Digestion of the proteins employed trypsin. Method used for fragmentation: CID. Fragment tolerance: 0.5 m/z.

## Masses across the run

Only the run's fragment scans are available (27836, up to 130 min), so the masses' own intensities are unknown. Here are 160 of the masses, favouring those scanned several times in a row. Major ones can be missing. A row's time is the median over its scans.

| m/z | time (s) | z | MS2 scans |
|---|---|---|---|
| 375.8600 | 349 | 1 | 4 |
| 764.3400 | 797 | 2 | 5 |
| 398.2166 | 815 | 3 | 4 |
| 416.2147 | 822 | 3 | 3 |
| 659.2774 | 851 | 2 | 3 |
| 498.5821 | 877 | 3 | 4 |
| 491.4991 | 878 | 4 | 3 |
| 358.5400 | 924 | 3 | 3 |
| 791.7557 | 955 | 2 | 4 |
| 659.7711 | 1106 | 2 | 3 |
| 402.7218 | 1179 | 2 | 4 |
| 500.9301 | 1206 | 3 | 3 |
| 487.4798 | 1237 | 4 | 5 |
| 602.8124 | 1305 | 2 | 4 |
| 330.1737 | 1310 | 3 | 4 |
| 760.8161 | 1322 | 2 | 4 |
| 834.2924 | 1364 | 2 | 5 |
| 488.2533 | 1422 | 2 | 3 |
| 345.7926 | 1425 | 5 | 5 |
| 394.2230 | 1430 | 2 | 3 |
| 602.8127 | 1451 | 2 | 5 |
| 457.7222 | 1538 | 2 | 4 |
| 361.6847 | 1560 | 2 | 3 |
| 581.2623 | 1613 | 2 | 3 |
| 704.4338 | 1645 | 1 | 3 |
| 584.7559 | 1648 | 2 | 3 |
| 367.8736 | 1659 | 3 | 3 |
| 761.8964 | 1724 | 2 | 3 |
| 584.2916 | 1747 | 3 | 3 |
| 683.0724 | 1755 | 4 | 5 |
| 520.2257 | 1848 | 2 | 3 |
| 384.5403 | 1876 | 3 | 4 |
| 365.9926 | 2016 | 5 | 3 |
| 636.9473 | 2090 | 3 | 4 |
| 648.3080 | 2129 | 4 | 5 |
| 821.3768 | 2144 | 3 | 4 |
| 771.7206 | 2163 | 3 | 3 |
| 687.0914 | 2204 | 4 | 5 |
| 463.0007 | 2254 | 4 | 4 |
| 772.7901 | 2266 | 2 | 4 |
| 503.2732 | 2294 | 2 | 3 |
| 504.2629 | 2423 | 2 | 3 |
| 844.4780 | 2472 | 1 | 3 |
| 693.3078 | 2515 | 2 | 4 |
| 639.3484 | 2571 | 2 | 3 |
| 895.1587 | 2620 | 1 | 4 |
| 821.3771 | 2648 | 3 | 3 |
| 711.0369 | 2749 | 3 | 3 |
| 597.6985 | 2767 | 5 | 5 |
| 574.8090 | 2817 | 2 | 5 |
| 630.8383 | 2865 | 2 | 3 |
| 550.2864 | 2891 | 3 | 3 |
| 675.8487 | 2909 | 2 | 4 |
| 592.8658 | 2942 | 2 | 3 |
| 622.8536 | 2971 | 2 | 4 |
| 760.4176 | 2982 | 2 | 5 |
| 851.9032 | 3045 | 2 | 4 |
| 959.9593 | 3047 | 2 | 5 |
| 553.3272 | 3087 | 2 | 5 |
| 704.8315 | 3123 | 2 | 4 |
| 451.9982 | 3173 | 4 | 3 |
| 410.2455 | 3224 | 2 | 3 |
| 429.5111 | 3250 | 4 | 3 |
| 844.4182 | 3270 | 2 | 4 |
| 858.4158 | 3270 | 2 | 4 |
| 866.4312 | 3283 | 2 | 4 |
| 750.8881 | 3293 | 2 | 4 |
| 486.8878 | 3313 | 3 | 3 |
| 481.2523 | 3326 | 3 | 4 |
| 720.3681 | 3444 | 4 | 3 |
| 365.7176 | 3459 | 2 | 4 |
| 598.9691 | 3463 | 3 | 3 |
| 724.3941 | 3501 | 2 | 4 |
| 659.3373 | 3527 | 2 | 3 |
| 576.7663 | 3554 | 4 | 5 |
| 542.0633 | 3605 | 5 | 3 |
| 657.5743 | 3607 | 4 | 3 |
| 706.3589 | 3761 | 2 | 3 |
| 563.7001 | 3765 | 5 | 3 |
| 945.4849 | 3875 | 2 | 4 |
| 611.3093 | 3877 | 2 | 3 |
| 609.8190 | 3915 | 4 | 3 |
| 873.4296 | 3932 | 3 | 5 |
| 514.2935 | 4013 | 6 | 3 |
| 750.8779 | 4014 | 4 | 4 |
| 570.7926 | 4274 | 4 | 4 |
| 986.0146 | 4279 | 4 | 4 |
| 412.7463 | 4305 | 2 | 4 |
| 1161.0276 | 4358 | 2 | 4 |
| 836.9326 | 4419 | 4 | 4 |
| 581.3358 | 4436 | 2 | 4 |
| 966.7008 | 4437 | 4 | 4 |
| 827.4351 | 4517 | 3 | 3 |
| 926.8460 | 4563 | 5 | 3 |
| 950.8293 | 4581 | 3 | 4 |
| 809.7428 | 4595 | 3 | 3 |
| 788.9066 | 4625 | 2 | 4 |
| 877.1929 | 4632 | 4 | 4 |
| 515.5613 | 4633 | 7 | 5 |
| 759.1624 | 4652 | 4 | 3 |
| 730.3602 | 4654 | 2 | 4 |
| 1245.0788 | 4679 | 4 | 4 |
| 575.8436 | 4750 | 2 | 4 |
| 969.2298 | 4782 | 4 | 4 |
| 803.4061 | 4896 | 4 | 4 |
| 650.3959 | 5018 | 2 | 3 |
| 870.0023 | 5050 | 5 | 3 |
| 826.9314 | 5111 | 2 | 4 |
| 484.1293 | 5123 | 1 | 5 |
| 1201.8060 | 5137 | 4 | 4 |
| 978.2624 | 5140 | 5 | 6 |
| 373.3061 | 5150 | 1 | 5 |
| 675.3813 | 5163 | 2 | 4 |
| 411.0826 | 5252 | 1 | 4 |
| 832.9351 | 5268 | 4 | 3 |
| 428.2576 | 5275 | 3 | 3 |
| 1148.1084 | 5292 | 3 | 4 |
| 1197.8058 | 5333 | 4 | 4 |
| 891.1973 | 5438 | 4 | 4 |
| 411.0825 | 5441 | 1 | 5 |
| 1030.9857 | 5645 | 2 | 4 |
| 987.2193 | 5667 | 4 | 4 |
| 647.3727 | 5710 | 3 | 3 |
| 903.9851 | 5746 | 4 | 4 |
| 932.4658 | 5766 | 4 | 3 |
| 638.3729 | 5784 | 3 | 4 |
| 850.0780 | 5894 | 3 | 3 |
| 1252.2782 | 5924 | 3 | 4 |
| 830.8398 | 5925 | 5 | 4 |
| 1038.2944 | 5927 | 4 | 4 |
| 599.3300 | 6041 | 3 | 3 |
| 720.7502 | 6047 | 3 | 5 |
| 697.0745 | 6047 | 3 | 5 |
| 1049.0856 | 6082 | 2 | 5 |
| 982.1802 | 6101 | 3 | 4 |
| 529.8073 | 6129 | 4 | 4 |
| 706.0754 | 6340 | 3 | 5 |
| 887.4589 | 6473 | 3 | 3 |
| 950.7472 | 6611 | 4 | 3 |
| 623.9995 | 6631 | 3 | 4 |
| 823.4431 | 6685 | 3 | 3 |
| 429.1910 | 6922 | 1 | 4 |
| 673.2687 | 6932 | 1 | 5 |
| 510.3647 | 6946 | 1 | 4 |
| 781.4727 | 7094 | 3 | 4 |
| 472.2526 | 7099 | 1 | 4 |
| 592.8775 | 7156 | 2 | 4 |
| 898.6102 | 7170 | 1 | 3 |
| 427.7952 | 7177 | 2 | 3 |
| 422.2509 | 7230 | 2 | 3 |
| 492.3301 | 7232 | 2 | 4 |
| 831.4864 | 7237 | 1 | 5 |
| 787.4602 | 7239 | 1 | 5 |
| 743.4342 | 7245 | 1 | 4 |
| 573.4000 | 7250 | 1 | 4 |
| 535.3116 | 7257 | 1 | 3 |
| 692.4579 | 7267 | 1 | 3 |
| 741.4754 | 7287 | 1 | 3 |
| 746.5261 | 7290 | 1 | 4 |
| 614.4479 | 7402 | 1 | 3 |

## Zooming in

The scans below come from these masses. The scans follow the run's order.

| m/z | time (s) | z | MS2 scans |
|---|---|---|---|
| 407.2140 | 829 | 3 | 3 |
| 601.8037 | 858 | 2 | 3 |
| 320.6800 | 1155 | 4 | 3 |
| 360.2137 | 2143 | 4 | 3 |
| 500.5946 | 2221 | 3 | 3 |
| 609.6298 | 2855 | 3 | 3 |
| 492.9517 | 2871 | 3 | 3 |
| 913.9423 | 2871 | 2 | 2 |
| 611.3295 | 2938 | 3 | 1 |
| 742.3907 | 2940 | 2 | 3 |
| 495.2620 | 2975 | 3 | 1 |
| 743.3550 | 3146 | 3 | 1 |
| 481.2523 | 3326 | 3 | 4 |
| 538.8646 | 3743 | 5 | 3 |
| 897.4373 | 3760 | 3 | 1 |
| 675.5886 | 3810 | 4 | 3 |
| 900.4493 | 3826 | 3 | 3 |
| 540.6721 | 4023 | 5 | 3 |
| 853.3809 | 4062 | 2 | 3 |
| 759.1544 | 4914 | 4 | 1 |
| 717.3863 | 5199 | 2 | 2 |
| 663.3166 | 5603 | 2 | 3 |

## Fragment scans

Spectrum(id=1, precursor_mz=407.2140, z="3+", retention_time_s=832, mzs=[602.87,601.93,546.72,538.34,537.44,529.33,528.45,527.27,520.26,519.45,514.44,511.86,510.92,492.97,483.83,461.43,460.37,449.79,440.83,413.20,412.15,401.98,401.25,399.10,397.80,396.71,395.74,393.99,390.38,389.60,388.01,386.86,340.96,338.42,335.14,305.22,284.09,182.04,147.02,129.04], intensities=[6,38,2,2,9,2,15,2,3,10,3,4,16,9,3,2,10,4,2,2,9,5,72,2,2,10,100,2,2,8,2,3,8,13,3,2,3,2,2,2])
Best hit: QATEDRLTSAK [high]
Matched peaks: 147.02 (y1) | 182.04 (b2-H2O) | 284.09 (b3-NH3) | 305.22 (y3) | 338.42 (y6^2+) | 395.74 (y7^2+) | 401.25 (p-H2O^3+) | 412.15 (b4-H2O) | 413.20 (b4-H2O iso1) | 460.37 (y8^2+) | 492.97 (b9-H2O^2+) | 510.92 (y9^2+) | 519.45 (y5) | 520.26 (y5 iso1) | 528.45 (b10-H2O^2+) | 537.44 (b10^2+ or y10-H2O^2+)

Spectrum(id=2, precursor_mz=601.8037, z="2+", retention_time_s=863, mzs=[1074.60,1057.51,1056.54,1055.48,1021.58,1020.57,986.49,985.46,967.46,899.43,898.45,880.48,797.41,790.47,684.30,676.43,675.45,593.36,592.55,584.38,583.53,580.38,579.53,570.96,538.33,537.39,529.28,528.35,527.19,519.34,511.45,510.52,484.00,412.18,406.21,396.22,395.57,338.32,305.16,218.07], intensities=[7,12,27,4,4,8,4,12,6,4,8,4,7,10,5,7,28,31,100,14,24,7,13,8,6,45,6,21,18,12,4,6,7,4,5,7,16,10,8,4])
Against scan 1, this peptide measures about 17.03 Da lighter. The peaks in common include that scan's y3, y5 and y6^2+.
Best hit: (pyro)-QATEDRLTSAK [high]
Matched peaks: 218.07 (y2) | 305.16 (y3) | 338.32 (y6^2+) | 396.22 (b4-NH3) | 406.21 (y4) | 519.34 (y5) | 528.35 (b5) | 529.28 (b5 iso1) | 537.39 (y10-H2O^2+) | 592.55 (p-H2O^2+) | 675.45 (y6) | 676.43 (y6 iso1) | 684.30 (b6) | 790.47 (y7) | 797.41 (b7) | 880.48 (b8-H2O) | 898.45 (b8) | 899.43 (b8 iso1) | 967.46 (b9-H2O) | 985.46 (b9) | 986.49 (b9 iso1) | 1020.57 (y9) | 1021.58 (y9 iso1) | 1056.54 (b10) | 1057.51 (b10 iso1) | 1074.60 (y10-NH3)

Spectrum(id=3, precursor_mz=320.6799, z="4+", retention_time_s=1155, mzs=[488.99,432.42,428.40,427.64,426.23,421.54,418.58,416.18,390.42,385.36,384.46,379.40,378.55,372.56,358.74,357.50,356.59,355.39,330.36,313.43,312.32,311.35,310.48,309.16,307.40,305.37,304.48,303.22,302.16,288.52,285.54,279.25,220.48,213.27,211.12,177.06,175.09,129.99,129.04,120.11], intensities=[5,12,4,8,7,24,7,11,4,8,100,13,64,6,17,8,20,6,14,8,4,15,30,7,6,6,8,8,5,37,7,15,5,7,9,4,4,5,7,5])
Best hit: (pyro)-QTGRPHGFLRK [high]
Matched peaks: 120.11 (immonium F) | 303.22 (y2) | 310.48 (y5^2+) | 356.59 (y9^3+) | 416.18 (y3) | 426.23 (b4)

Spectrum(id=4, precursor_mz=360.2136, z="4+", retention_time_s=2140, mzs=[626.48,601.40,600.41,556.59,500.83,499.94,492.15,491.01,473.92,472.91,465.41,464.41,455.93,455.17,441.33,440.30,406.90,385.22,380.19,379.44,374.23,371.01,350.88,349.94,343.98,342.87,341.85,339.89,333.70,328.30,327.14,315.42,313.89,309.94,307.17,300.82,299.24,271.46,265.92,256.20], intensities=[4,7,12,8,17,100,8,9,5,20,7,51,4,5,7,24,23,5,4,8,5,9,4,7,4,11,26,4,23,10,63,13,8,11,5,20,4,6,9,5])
Best hit: RVALADKYFAKR [high]
Matched peaks: 299.24 (a3) | 313.89 (b6^2+) | 327.14 (b3) | 374.23 (y3) | 379.44 (b10^3+) | 406.90 (y6^2+) | 440.30 (b4) | 441.33 (b4 iso1) | 464.41 (y7^2+) | 499.94 (y8^2+) | 626.48 (b6)

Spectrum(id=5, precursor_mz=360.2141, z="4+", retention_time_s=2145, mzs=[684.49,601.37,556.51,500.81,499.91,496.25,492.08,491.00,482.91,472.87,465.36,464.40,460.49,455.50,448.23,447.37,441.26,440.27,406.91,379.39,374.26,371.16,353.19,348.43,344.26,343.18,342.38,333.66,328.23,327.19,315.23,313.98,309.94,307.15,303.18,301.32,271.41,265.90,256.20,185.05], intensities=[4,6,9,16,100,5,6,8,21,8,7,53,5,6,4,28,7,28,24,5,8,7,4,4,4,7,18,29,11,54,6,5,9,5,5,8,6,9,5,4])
Same precursor as scan 4 and at about the same time. Recurring here: that scan's b3, b4, y3, y6^2+, y7^2+ and y8^2+.
Best hit: RVALADKYFAKR [high]
Matched peaks: 256.20 (b2) | 303.18 (y2) | 309.94 (y7^3+) | 327.19 (b3) | 333.66 (y8^3+) | 374.26 (y3) | 406.91 (y6^2+) | 440.27 (b4) | 441.26 (b4 iso1) | 464.40 (y7^2+) | 499.91 (y8^2+) | 556.51 (y9^2+) | 684.49 (y5)

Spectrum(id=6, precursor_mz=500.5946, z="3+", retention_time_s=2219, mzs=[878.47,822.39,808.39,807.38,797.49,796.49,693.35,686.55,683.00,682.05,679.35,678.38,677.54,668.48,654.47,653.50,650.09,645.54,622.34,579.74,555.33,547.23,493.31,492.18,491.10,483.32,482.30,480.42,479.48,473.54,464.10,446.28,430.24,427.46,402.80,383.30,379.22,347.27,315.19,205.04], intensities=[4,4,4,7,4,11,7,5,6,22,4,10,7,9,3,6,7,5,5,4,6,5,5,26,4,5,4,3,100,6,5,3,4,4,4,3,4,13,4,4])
Best hit: HGLALWEAKM(ox)AEK [high]
Matched peaks: 347.27 (y3 or y6^2+) | 379.22 (b4) | 492.18 (b5) | 493.31 (b5 iso1) | 622.34 (y5) | 653.50 (y11^2+) | 668.48 (b12-H2O^2+) | 678.38 (b6) | 679.35 (b6 iso1) | 682.05 (y12^2+) | 693.35 (y6) | 807.38 (b7) | 808.39 (b7 iso1) | 822.39 (y7) | 878.47 (b8)

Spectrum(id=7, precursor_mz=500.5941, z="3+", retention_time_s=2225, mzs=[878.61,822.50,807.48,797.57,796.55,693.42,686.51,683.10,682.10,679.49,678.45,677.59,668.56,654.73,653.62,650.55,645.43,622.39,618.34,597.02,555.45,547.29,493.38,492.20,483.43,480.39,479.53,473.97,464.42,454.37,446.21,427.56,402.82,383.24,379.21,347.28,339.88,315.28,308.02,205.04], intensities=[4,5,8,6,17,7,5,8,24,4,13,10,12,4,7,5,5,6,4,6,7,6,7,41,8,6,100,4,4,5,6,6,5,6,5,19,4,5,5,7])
Same precursor as scan 6 and at about the same time. The peaks in common include that scan's b6, b7, b8, y5, y6, y7, y11^2+ and y12^2+.
Best hit: HGLALWEAKM(ox)AEK [high]
Matched peaks: 339.88 (b6^2+) | 347.28 (y3) | 379.21 (b4) | 492.20 (b5) | 493.38 (b5 iso1) | 597.02 (y10^2+) | 622.39 (y5) | 653.62 (y11^2+) | 668.56 (b12-H2O^2+) | 677.59 (b12^2+) | 678.45 (b6) | 679.49 (b6 iso1) | 682.10 (y12^2+) | 693.42 (y6) | 807.48 (b7) | 822.50 (y7) | 878.61 (b8)

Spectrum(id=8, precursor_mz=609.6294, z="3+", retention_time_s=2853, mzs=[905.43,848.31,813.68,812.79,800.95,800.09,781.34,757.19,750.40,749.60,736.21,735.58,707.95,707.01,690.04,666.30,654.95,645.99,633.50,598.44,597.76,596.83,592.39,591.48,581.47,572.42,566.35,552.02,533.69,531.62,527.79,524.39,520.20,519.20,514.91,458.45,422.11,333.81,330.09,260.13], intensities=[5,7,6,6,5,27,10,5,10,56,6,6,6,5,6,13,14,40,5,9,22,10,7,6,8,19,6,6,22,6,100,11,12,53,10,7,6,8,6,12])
Best hit: LDTPVKTQYDFPSC(cam)R [fairly high]
Matched peaks: 260.13 (y4^2+) | 330.09 (b3) | 333.81 (y5^2+) | 422.11 (y3) | 514.91 (b9-H2O^2+) | 519.20 (y4) | 520.20 (y4 iso1) | 527.79 (y8-H2O^2+ or y13-H2O^3+) | 533.69 (y13^3+) | 572.42 (b10-H2O^2+ or y14^3+) | 581.47 (b10^2+) | 645.99 (b11-H2O^2+) | 654.95 (b11^2+) | 666.30 (y5) | 749.60 (y12^2+) | 781.34 (y6) | 800.09 (y13^2+)

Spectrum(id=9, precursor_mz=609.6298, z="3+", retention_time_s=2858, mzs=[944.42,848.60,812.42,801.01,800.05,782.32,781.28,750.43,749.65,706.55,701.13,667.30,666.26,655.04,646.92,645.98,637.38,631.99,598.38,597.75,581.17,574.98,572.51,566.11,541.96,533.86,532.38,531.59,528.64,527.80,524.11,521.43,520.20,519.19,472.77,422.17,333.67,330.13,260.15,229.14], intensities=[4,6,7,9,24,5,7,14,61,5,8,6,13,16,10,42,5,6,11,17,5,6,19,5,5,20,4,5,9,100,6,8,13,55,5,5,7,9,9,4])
The same precursor as scan 8 and at about the same time. Shared peaks include scan 8's y4, y4^2+, y5, y5^2+, y6, y12^2+, y13^2+ and y13^3+.
Best hit: LDTPVKTQYDFPSC(cam)R [high]
Matched peaks: 229.14 (b2) | 260.15 (y4^2+) | 330.13 (b3) | 333.67 (y5^2+) | 422.17 (y3) | 472.77 (y7^2+) | 519.19 (y4) | 520.20 (y4 iso1) | 527.80 (y8-H2O^2+ or y13-H2O^3+) | 533.86 (y13^3+) | 581.17 (b10^2+) | 637.38 (b6-NH3) | 645.98 (b11-H2O^2+) | 655.04 (b11^2+) | 666.26 (y5) | 667.30 (y5 iso1) | 701.13 (y11^2+) | 749.65 (y12^2+) | 781.28 (y6) | 800.05 (y13^2+) | 944.42 (y7)

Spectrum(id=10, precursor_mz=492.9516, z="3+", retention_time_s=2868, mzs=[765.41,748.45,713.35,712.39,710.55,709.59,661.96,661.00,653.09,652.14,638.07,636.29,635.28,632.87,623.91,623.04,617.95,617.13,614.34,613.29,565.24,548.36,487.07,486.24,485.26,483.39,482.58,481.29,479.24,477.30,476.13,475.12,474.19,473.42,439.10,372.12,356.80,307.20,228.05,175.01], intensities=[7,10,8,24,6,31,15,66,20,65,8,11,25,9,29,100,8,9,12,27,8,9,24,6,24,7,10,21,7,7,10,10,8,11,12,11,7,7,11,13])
Best hit: RSGAIQVLSSFRR [high]
Matched peaks: 175.01 (y1) | 307.20 (b6^2+) | 356.80 (b7^2+) | 372.12 (b4) | 485.26 (b5) | 486.24 (b5 iso1) | 487.07 (p-H2O^3+) | 565.24 (y4) | 613.29 (b6) | 614.34 (b6 iso1) | 635.28 (y5-NH3) | 636.29 (y5-NH3 iso1) | 652.14 (b12^2+ or y5) | 661.00 (y12^2+) | 712.39 (b7) | 713.35 (b7 iso1) | 765.41 (y6)

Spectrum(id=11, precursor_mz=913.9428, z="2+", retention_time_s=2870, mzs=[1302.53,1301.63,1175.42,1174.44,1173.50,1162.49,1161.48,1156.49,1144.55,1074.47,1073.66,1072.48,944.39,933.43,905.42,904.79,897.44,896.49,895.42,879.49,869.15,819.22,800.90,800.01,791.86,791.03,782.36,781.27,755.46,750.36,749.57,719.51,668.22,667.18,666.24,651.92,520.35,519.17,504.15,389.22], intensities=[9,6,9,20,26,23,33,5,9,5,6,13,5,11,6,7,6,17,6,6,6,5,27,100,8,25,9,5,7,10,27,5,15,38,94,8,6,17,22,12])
Same neutral mass as scan 9, in a different charge state and at about the same time. Recurring here: that scan's y4, y5, y6, y7, y12^2+ and y13^2+.
Best hit: LDTPVKTQYDFPSC(cam)R [high]
Matched peaks: 519.17 (y4) | 520.35 (y4 iso1) | 666.24 (y5) | 667.18 (y5 iso1) | 749.57 (y12^2+) | 755.46 (b7) | 781.27 (y6) | 791.03 (y13-H2O^2+) | 800.01 (y13^2+) | 904.79 (p-H2O^2+) | 944.39 (y7) | 1072.48 (y8) | 1073.66 (y8 iso1) | 1144.55 (b10-NH3) | 1156.49 (y9-NH3) | 1161.48 (b10) | 1162.49 (b10 iso1) | 1173.50 (y9) | 1174.44 (y9 iso1) | 1301.63 (y10)

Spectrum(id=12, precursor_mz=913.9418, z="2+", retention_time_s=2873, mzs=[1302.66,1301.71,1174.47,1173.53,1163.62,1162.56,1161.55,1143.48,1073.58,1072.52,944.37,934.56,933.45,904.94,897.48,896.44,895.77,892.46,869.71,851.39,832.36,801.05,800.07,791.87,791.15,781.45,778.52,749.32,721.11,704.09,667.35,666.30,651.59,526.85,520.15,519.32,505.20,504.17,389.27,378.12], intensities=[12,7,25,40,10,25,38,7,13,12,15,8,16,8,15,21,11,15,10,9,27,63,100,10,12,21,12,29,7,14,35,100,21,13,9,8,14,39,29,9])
Same neutral mass as scan 9, in a different charge state and at about the same time. Recurring here: that scan's y4, y5, y6, y7, y12^2+ and y13^2+.
Best hit: LDTPVKTQYDFPSC(cam)R [high]
Matched peaks: 519.32 (y4) | 651.59 (y10^2+) | 666.30 (y5) | 667.35 (y5 iso1) | 749.32 (y12^2+) | 781.45 (y6) | 800.07 (y13^2+) | 904.94 (p-H2O^2+) | 944.37 (y7) | 1072.52 (y8) | 1143.48 (b10-H2O) | 1161.55 (b10) | 1162.56 (b10 iso1) | 1173.53 (y9) | 1174.47 (y9 iso1) | 1301.71 (y10)

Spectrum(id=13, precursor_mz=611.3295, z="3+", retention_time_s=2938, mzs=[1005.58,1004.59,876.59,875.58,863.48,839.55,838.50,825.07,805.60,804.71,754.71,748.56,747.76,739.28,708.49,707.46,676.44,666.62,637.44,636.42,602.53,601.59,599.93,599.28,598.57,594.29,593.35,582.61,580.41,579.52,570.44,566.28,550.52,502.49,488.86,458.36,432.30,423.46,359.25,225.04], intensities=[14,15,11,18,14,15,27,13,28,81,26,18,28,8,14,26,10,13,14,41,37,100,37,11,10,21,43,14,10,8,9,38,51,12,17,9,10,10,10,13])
Best hit: SHLQNLSTLMAPTYKK [fairly high]
Matched peaks: 225.04 (b2) | 432.30 (b8-H2O^2+) | 488.86 (b9-H2O^2+) | 570.44 (y10^2+) | 580.41 (b5) | 582.61 (y15^3+) | 599.28 (b11^2+) | 636.42 (y5) | 637.44 (y5 iso1) | 676.44 (b6-NH3) | 707.46 (y6) | 708.49 (y6 iso1) | 747.76 (y13^2+) | 804.71 (y14^2+) | 838.50 (y7) | 839.55 (y7 iso1) | 863.48 (b8-H2O)

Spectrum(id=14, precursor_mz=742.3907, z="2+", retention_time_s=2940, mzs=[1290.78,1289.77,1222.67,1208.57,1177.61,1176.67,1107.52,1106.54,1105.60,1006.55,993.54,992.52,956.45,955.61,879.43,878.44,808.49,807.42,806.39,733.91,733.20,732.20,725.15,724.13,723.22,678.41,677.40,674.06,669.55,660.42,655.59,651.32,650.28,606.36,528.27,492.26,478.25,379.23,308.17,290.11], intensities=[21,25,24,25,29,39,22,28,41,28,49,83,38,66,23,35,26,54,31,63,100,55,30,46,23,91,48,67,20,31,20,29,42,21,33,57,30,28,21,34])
Relative to scan 7, the neutral mass is about 15.99 Da lighter. Recurring here: scan 7's b4, b5, b6, b7 and b8. Moved by the same mass, divided by the ion's charge: that scan's b12^2+ to 669.55, y5 to 606.36, y6 to 677.40, y7 to 806.39, y12^2+ to 674.06.
Best hit: HGLALWEAKMAEK [high]
Matched peaks: 290.11 (b3-H2O) | 308.17 (b3) | 379.23 (b4) | 478.25 (y4) | 492.26 (b5) | 606.36 (y5) | 669.55 (b12^2+) | 674.06 (y12^2+) | 677.40 (y6) | 678.41 (b6) | 733.20 (p-H2O^2+) | 806.39 (y7) | 807.42 (b7) | 808.49 (b7 iso1) | 878.44 (b8) | 879.43 (b8 iso1) | 992.52 (y8) | 993.54 (y8 iso1) | 1006.55 (b9) | 1105.60 (y9) | 1106.54 (y9 iso1) | 1176.67 (y10) | 1177.61 (y10 iso1) | 1208.57 (b11) | 1289.77 (y11) | 1290.78 (y11 iso1)

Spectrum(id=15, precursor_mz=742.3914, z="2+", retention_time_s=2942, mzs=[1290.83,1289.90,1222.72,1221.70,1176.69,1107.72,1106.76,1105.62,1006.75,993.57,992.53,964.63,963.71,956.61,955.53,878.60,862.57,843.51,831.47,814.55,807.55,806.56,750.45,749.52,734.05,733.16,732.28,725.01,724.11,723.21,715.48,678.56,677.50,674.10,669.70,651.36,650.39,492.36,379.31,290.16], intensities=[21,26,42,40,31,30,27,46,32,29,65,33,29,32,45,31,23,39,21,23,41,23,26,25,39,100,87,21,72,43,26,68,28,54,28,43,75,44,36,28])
The same precursor as scan 14 and at about the same time. Recurring here: scan 14's b12^2+, y6, y7, y8, y9, y10, y11 and y12^2+.
Best hit: HGLALWEAKMAEK [high]
Matched peaks: 290.16 (b3-H2O) | 379.31 (b4) | 492.36 (b5) | 669.70 (b12^2+) | 674.10 (y12^2+) | 677.50 (y6) | 678.56 (b6) | 733.16 (p-H2O^2+) | 806.56 (y7) | 807.55 (b7) | 878.60 (b8) | 992.53 (y8) | 993.57 (y8 iso1) | 1006.75 (b9) | 1105.62 (y9) | 1106.76 (y9 iso1) | 1176.69 (y10) | 1289.90 (y11) | 1290.83 (y11 iso1)

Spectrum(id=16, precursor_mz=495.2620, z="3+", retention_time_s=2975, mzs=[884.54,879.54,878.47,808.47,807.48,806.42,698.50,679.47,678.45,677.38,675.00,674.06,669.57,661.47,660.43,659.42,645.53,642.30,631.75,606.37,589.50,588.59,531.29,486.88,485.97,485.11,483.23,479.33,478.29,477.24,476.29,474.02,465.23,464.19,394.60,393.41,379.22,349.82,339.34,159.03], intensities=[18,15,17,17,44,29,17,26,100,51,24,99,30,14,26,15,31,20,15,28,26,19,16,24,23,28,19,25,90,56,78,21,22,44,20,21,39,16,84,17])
The same neutral mass as scan 14, at another charge. The peaks in common include scan 14's b7, b8, b12^2+, y4, y5, y6, y7 and y12^2+.
Best hit: HGLALWEAKMAEK [high]
Matched peaks: 159.03 (immonium W) | 339.34 (y6^2+) | 379.22 (b4) | 478.29 (y4) | 479.33 (y4 iso1) | 606.37 (y5) | 645.53 (y11^2+) | 659.42 (y6-H2O) | 669.57 (b12^2+) | 674.06 (y12^2+) | 677.38 (y6) | 678.45 (b6) | 679.47 (b6 iso1) | 806.42 (y7) | 807.48 (b7) | 808.47 (b7 iso1) | 878.47 (b8)

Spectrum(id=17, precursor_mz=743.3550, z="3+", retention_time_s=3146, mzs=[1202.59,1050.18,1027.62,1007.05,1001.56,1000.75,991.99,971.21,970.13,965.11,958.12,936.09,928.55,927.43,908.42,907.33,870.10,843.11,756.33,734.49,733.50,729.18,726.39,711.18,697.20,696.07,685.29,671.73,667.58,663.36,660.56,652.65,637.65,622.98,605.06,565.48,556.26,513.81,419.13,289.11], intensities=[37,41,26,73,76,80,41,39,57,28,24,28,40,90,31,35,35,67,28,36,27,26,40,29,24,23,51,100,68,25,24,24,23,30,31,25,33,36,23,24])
Best hit: VEADC(cam)RATLGEVGNAEHMLR [high]
Matched peaks: 419.13 (y3) | 513.81 (y9^2+) | 556.26 (y4) | 663.36 (y12^2+) | 667.58 (y18^3+) | 685.29 (y5) | 756.33 (y6) | 907.33 (y16^2+) | 927.43 (y8) | 928.55 (y8 iso1) | 965.11 (y17^2+) | 1000.75 (y18^2+) | 1027.62 (b19^2+) | 1202.59 (b11)

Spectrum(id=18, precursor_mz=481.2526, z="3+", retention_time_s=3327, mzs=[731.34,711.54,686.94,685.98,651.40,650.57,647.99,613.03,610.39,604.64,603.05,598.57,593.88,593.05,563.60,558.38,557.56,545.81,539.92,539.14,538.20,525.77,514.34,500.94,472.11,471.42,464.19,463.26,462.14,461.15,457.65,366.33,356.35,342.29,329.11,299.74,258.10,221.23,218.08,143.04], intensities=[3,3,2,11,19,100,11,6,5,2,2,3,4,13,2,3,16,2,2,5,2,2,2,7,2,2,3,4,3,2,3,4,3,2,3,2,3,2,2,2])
Best hit: AADALRLPDWDAK [high]
Matched peaks: 143.04 (b2) | 218.08 (y2) | 258.10 (b3) | 329.11 (b4) | 356.35 (b7^2+) | 500.94 (y8^2+) | 557.56 (y9^2+) | 593.05 (y10^2+) | 613.03 (b11^2+) | 647.99 (b12^2+) | 650.57 (y11^2+) | 685.98 (y12^2+) | 711.54 (b7) | 731.34 (y6)

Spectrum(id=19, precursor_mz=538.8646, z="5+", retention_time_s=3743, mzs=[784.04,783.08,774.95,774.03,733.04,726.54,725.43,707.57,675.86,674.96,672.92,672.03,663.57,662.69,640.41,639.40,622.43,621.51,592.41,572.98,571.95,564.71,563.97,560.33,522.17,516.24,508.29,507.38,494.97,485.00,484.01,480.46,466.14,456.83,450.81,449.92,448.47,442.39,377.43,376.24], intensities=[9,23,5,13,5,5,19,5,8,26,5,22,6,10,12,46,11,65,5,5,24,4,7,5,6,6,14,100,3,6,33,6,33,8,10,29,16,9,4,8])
Best hit: LGLKEGRPFSGVTAC(triox)LDFC(cam)AHAHR [low]
Matched peaks: 376.24 (y6^2+) | 448.47 (b13^3+) | 449.92 (y7^2+) | 484.01 (y12^3+) | 507.38 (y8^2+) | 571.95 (b11^2+) | 621.51 (b12^2+) | 639.40 (y10^2+) | 672.03 (b13^2+) | 674.96 (y11^2+) | 707.57 (b14^2+) | 725.43 (y12^2+) | 774.03 (b15-H2O^2+) | 783.08 (b15^2+)

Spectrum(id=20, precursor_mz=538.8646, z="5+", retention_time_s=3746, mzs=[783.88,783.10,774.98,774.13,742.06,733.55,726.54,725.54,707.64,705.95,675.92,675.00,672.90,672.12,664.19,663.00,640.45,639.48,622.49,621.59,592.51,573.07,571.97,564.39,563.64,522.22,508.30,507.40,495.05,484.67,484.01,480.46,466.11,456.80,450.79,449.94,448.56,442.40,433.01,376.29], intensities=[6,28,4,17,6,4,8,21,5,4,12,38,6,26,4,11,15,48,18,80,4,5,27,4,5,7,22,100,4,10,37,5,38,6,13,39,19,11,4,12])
Best hit: LGLKEGRPFSGVTAC(triox)LDFC(cam)AHAHR [low]
Matched peaks: 376.29 (y6^2+) | 448.56 (b13^3+) | 449.94 (y7^2+) | 484.01 (y12^3+) | 507.40 (y8^2+) | 571.97 (b11^2+) | 621.59 (b12^2+) | 639.48 (y10^2+) | 663.00 (b13-H2O^2+) | 672.12 (b13^2+) | 675.00 (y11^2+) | 707.64 (b14^2+) | 725.54 (y12^2+) | 783.10 (b15^2+)

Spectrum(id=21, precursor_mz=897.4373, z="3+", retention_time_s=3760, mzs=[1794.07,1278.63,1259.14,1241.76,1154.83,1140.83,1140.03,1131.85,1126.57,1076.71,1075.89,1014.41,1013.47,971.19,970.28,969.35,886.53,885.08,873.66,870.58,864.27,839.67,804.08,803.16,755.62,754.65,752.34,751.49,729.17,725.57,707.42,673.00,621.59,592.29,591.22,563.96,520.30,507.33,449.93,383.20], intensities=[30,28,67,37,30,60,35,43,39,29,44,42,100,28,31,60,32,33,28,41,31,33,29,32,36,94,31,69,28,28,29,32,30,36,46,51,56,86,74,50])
Best hit: LGLKEGRPFSGVTAC(triox)LDFC(cam)AHAHR [fairly high]
Matched peaks: 383.20 (y3) | 449.93 (y7^2+) | 507.33 (y8^2+) | 520.30 (y4) | 563.96 (y9^2+) | 591.22 (y5) | 621.59 (b12^2+) | 707.42 (b14^2+) | 725.57 (y12^2+) | 751.49 (y6) | 752.34 (y6 iso1) | 803.16 (y21^3+ or y14^2+) | 839.67 (b16^2+) | 969.35 (y17^2+) | 1013.47 (y8) | 1014.41 (y8 iso1) | 1075.89 (y19^2+) | 1126.57 (y9) | 1140.03 (y20^2+) | 1154.83 (b21^2+) | 1241.76 (b12)

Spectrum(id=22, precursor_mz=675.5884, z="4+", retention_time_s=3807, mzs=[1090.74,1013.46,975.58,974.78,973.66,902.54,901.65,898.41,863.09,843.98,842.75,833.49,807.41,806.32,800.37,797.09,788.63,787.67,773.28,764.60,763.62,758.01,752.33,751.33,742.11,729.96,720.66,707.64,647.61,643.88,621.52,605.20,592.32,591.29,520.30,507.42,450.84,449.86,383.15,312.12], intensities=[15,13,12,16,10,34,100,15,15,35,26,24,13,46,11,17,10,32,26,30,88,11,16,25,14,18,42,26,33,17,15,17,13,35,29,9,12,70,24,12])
Compared with scan 21, this peptide measures about 9.03 Da heavier. Shared peaks include that scan's b14^2+, y3, y4, y5, y6, y7^2+, y8 and y8^2+. Shifted by that mass, divided by the ion's charge: that scan's y12^2+ to 729.96, y17^2+ to 973.66.
Best hit: LGLKEGRPFSGVTAC(cam)LDFC(cam)AHAHR [high]
Matched peaks: 312.12 (y2) | 383.15 (y3) | 449.86 (y7^2+) | 507.42 (y8^2+) | 520.30 (y4) | 591.29 (y5) | 592.32 (y5 iso1) | 621.52 (b12^2+) | 707.64 (b14^2+) | 720.66 (y19^3+) | 729.96 (y12^2+) | 751.33 (y6) | 752.33 (y6 iso1) | 763.62 (y20^3+) | 773.28 (b21^3+) | 787.67 (b15^2+) | 806.32 (y21^3+) | 833.49 (b8-H2O) | 843.98 (b16^2+ or y22^3+) | 863.09 (y23^3+) | 898.41 (y7) | 901.65 (b17^2+) | 973.66 (y17^2+) | 1013.46 (y8) | 1090.74 (b20^2+)

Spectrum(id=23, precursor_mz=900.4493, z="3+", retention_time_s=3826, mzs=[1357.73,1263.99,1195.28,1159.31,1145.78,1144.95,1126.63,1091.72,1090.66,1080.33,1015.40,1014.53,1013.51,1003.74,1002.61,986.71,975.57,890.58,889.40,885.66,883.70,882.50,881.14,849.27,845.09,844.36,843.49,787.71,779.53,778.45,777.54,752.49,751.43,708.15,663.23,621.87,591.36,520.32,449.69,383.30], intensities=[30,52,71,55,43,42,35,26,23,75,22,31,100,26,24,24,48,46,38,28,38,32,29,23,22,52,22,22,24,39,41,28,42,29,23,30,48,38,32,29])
The same neutral mass as scan 22, at another charge and at about the same time. The peaks in common include that scan's b15^2+, b20^2+, y3, y4, y5, y6 and y8.
Best hit: LGLKEGRPFSGVTAC(cam)LDFC(cam)AHAHR [fairly high]
Matched peaks: 383.30 (y3) | 520.32 (y4) | 591.36 (y5) | 663.23 (b13-H2O^2+) | 751.43 (y6) | 787.71 (b15^2+) | 844.36 (b16^2+) | 1013.51 (y8) | 1014.53 (y8 iso1) | 1080.33 (y19^2+) | 1090.66 (b20^2+) | 1126.63 (y9) | 1144.95 (y20^2+) | 1159.31 (b21^2+) | 1357.73 (y11)

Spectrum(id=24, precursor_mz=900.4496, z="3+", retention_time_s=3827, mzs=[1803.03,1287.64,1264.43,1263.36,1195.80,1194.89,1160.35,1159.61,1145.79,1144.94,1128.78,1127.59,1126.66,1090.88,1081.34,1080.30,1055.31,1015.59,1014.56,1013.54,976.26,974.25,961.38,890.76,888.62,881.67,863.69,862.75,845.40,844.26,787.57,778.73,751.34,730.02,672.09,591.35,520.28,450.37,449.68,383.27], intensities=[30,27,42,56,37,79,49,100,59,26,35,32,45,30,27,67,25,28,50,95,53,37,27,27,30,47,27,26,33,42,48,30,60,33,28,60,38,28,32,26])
Same precursor as scan 23 and at about the same time. Shared peaks include that scan's y3, y4, y5, y6, y8, y9, y19^2+ and y20^2+.
Best hit: LGLKEGRPFSGVTAC(cam)LDFC(cam)AHAHR [high]
Matched peaks: 383.27 (y3) | 449.68 (y7^2+) | 520.28 (y4) | 591.35 (y5) | 672.09 (b13^2+) | 730.02 (y12^2+) | 751.34 (y6) | 787.57 (b15^2+) | 844.26 (b16^2+) | 862.75 (y23^3+) | 1013.54 (y8) | 1014.56 (y8 iso1) | 1055.31 (b19^2+) | 1080.30 (y19^2+) | 1090.88 (b20^2+) | 1126.66 (y9) | 1127.59 (y9 iso1) | 1144.94 (y20^2+) | 1194.89 (b22^2+) | 1263.36 (b23^2+)

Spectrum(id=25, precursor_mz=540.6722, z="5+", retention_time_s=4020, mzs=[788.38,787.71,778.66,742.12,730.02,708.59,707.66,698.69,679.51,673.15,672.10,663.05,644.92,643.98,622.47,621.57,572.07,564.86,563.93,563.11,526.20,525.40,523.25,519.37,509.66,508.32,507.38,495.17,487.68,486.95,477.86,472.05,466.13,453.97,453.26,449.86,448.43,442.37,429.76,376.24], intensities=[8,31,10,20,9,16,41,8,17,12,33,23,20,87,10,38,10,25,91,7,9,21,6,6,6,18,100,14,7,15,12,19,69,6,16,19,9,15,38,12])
The same neutral mass as scan 22, in a different charge state, but 4 min later. Recurring here: scan 22's b12^2+, b14^2+, b15^2+, y7^2+, y8^2+ and y12^2+.
Best hit: LGLKEGRPFSGVTAC(cam)LDFC(cam)AHAHR [fairly high]
Matched peaks: 449.86 (y7^2+) | 507.38 (y8^2+) | 523.25 (b5-H2O) | 563.93 (y9^2+) | 572.07 (b11^2+) | 621.57 (b12^2+) | 643.98 (y10^2+) | 663.05 (b13-H2O^2+) | 672.10 (b13^2+) | 679.51 (y11^2+) | 707.66 (b14^2+) | 730.02 (y12^2+) | 787.71 (b15^2+)

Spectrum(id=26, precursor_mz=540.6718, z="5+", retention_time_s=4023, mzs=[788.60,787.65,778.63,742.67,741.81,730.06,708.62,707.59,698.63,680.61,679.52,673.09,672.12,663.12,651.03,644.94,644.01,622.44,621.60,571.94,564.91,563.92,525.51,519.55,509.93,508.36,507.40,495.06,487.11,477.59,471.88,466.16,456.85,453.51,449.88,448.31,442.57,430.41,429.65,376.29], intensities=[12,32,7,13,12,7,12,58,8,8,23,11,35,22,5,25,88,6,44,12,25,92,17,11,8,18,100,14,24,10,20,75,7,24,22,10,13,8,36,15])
The same neutral mass as scan 22, at another charge, but 4 min later. The peaks in common include scan 22's b12^2+, b14^2+, b15^2+, y7^2+, y8^2+ and y12^2+.
Best hit: LGLKEGRPFSGVTAC(cam)LDFC(cam)AHAHR [fairly high]
Matched peaks: 376.29 (y6^2+) | 449.88 (y7^2+) | 487.11 (y12^3+) | 507.40 (y8^2+) | 525.51 (b15^3+) | 563.92 (y9^2+) | 571.94 (b11^2+) | 621.60 (b12^2+) | 644.01 (y10^2+) | 672.12 (b13^2+) | 679.52 (y11^2+) | 707.59 (b14^2+) | 730.06 (y12^2+) | 778.63 (b15-H2O^2+) | 787.65 (b15^2+)

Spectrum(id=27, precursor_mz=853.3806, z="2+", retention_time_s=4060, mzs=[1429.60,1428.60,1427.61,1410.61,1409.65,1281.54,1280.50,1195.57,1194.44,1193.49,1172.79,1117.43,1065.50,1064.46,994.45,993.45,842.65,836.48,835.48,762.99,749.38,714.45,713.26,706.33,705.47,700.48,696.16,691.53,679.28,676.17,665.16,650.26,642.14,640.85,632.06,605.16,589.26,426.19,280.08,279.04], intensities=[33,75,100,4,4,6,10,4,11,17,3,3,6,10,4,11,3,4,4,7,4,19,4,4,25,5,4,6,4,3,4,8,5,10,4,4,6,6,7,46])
Best hit: ARFVDSGEMAESFPY [high]
Matched peaks: 279.04 (y2) | 426.19 (y3) | 589.26 (b5) | 640.85 (b12^2+) | 642.14 (y5) | 676.17 (b6) | 705.47 (b13-H2O^2+ or a7) | 713.26 (y6) | 714.45 (b13^2+) | 993.45 (b9) | 994.45 (b9 iso1) | 1064.46 (b10) | 1065.50 (b10 iso1) | 1117.43 (y10) | 1193.49 (b11) | 1194.44 (b11 iso1) | 1280.50 (b12) | 1281.54 (b12 iso1) | 1409.65 (b13-H2O) | 1410.61 (b13-NH3) | 1427.61 (b13) | 1428.60 (b13 iso1)

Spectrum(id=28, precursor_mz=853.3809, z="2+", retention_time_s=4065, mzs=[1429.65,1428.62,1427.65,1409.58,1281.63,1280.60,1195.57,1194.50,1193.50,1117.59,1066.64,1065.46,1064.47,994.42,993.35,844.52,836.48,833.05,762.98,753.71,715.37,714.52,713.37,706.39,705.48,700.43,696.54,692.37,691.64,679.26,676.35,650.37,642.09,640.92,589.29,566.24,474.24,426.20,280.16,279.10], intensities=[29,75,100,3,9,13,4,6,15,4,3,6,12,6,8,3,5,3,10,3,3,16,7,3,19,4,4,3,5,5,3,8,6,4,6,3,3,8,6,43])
The same precursor as scan 27 and at about the same time. Shared peaks include scan 27's b11, b12, b12^2+, b13, b13^2+, y2, y3 and y6.
Best hit: ARFVDSGEMAESFPY [high]
Matched peaks: 279.10 (y2) | 426.20 (y3) | 474.24 (b4) | 589.29 (b5) | 640.92 (b12^2+) | 676.35 (b6) | 705.48 (b13-H2O^2+ or a7) | 713.37 (y6) | 714.52 (b13^2+) | 762.98 (b14^2+) | 993.35 (b9) | 1064.47 (b10) | 1065.46 (b10 iso1) | 1193.50 (b11) | 1194.50 (b11 iso1) | 1280.60 (b12) | 1281.63 (b12 iso1) | 1409.58 (b13-H2O) | 1427.65 (b13) | 1428.62 (b13 iso1)

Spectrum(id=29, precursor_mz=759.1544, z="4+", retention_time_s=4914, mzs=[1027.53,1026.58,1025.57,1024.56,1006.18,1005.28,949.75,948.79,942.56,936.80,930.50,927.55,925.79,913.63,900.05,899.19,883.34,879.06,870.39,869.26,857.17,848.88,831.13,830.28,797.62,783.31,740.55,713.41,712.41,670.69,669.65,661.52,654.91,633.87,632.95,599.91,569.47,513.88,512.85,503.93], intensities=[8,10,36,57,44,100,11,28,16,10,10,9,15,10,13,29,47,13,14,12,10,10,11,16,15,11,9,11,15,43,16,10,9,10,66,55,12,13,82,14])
Best hit: HAEFLAQDDGVIHLLHVLPGSASLSLHR selected as M+1 [low]; alternatively HAEFLAQ(deam)DDGVIHLLHVLPGSASLSLHR [very low]
Either deamidation, or the instrument picked a heavier isotope.
Matched peaks, assuming the first: 512.85 (y10^2+) | 569.47 (y11^2+) | 599.91 (b16^3+) | 632.95 (b17^3+) | 670.69 (b18^3+) | 712.41 (y6) | 783.31 (y7) | 869.26 (y16^2+) | 870.39 (y8) | 925.79 (y17^2+) | 927.55 (y9) | 948.79 (b17^2+) | 1005.28 (b18^2+) | 1024.56 (y10) | 1025.57 (y10 iso1)

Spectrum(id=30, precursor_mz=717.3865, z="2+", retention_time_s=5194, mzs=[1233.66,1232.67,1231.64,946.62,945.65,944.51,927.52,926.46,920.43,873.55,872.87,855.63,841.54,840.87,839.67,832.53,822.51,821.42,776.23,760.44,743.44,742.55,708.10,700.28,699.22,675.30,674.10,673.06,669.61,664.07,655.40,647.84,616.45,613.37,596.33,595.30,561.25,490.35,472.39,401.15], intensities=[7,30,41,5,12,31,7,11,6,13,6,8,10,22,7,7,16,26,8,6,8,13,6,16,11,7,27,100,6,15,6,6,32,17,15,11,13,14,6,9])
Best hit: LGTGANVFLASAELA [fairly high]
Matched peaks: 490.35 (y5) | 561.25 (y6) | 595.30 (b7-H2O) | 596.33 (b7-NH3) | 613.37 (b7) | 760.44 (b8) | 821.42 (y8) | 822.51 (y8 iso1) | 873.55 (b9) | 920.43 (y9) | 926.46 (b10-H2O) | 944.51 (b10) | 945.65 (b10 iso1) | 1231.64 (b13) | 1232.67 (b13 iso1)

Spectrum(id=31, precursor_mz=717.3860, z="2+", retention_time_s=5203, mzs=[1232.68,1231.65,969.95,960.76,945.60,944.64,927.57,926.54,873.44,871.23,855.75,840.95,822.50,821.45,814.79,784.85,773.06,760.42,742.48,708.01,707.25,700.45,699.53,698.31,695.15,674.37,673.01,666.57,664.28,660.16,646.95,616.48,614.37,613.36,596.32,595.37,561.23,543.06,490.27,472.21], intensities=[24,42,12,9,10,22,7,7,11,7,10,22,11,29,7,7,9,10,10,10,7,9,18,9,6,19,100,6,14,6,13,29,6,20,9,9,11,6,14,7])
The same precursor as scan 30 and at about the same time. Shared peaks include that scan's b7, b8, b9, b10, b13, y5, y6 and y8.
Best hit: LGTGANVFLASAELA [fairly high]
Matched peaks: 472.21 (y5-H2O) | 490.27 (y5) | 561.23 (y6) | 595.37 (b7-H2O) | 613.36 (b7) | 614.37 (b7 iso1) | 674.37 (y7) | 742.48 (b8-H2O) | 760.42 (b8) | 821.45 (y8) | 822.50 (y8 iso1) | 873.44 (b9) | 926.54 (b10-H2O) | 927.57 (b10-NH3) | 944.64 (b10) | 945.60 (b10 iso1) | 1231.65 (b13) | 1232.68 (b13 iso1)

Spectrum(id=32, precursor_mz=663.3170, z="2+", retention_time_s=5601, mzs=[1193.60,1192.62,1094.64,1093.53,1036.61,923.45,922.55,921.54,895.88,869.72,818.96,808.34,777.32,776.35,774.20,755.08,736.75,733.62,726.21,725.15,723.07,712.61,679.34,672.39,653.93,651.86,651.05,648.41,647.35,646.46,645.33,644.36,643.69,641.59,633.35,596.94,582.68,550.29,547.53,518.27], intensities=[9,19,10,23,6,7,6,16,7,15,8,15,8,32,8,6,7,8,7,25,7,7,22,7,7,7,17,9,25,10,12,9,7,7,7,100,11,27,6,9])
Best hit: ALFAFEEIDGVD [high]
Matched peaks: 518.27 (y5) | 550.29 (b5) | 647.35 (y6) | 648.41 (y6 iso1) | 679.34 (b6) | 776.35 (y7) | 777.32 (y7 iso1) | 808.34 (b7) | 921.54 (b8) | 922.55 (b8 iso1) | 923.45 (y8) | 1036.61 (b9) | 1093.53 (b10) | 1094.64 (b10 iso1) | 1192.62 (b11) | 1193.60 (b11 iso1)

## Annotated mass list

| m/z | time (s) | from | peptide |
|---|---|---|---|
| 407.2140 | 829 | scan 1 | QATEDRLTSAK |
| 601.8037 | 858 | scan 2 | (pyro)-QATEDRLTSAK |
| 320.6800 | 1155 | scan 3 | (pyro)-QTGRPHGFLRK |
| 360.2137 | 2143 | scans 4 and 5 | RVALADKYFAKR |
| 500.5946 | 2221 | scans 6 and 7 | HGLALWEAKM(ox)AEK |
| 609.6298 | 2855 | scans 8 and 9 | LDTPVKTQYDFPSC(cam)R |
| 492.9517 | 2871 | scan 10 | RSGAIQVLSSFRR |
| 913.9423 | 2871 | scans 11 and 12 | LDTPVKTQYDFPSC(cam)R |
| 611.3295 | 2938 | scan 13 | SHLQNLSTLMAPTYKK |
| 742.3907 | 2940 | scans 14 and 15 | HGLALWEAKMAEK |
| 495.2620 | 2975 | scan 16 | HGLALWEAKMAEK |
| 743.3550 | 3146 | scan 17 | VEADC(cam)RATLGEVGNAEHMLR |
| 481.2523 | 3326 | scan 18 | AADALRLPDWDAK |
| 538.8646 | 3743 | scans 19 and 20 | LGLKEGRPFSGVTAC(triox)LDFC(cam)AHAHR (only a guess) |
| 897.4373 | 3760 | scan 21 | LGLKEGRPFSGVTAC(triox)LDFC(cam)AHAHR |
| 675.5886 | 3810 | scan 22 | LGLKEGRPFSGVTAC(cam)LDFC(cam)AHAHR |
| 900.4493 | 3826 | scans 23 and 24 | LGLKEGRPFSGVTAC(cam)LDFC(cam)AHAHR |
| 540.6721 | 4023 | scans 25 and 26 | LGLKEGRPFSGVTAC(cam)LDFC(cam)AHAHR |
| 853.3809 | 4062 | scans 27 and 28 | ARFVDSGEMAESFPY |
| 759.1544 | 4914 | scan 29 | HAEFLAQDDGVIHLLHVLPGSASLSLHR selected as M+1 (uncertain) |
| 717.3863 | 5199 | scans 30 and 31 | LGTGANVFLASAELA |
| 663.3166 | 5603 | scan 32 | ALFAFEEIDGVD |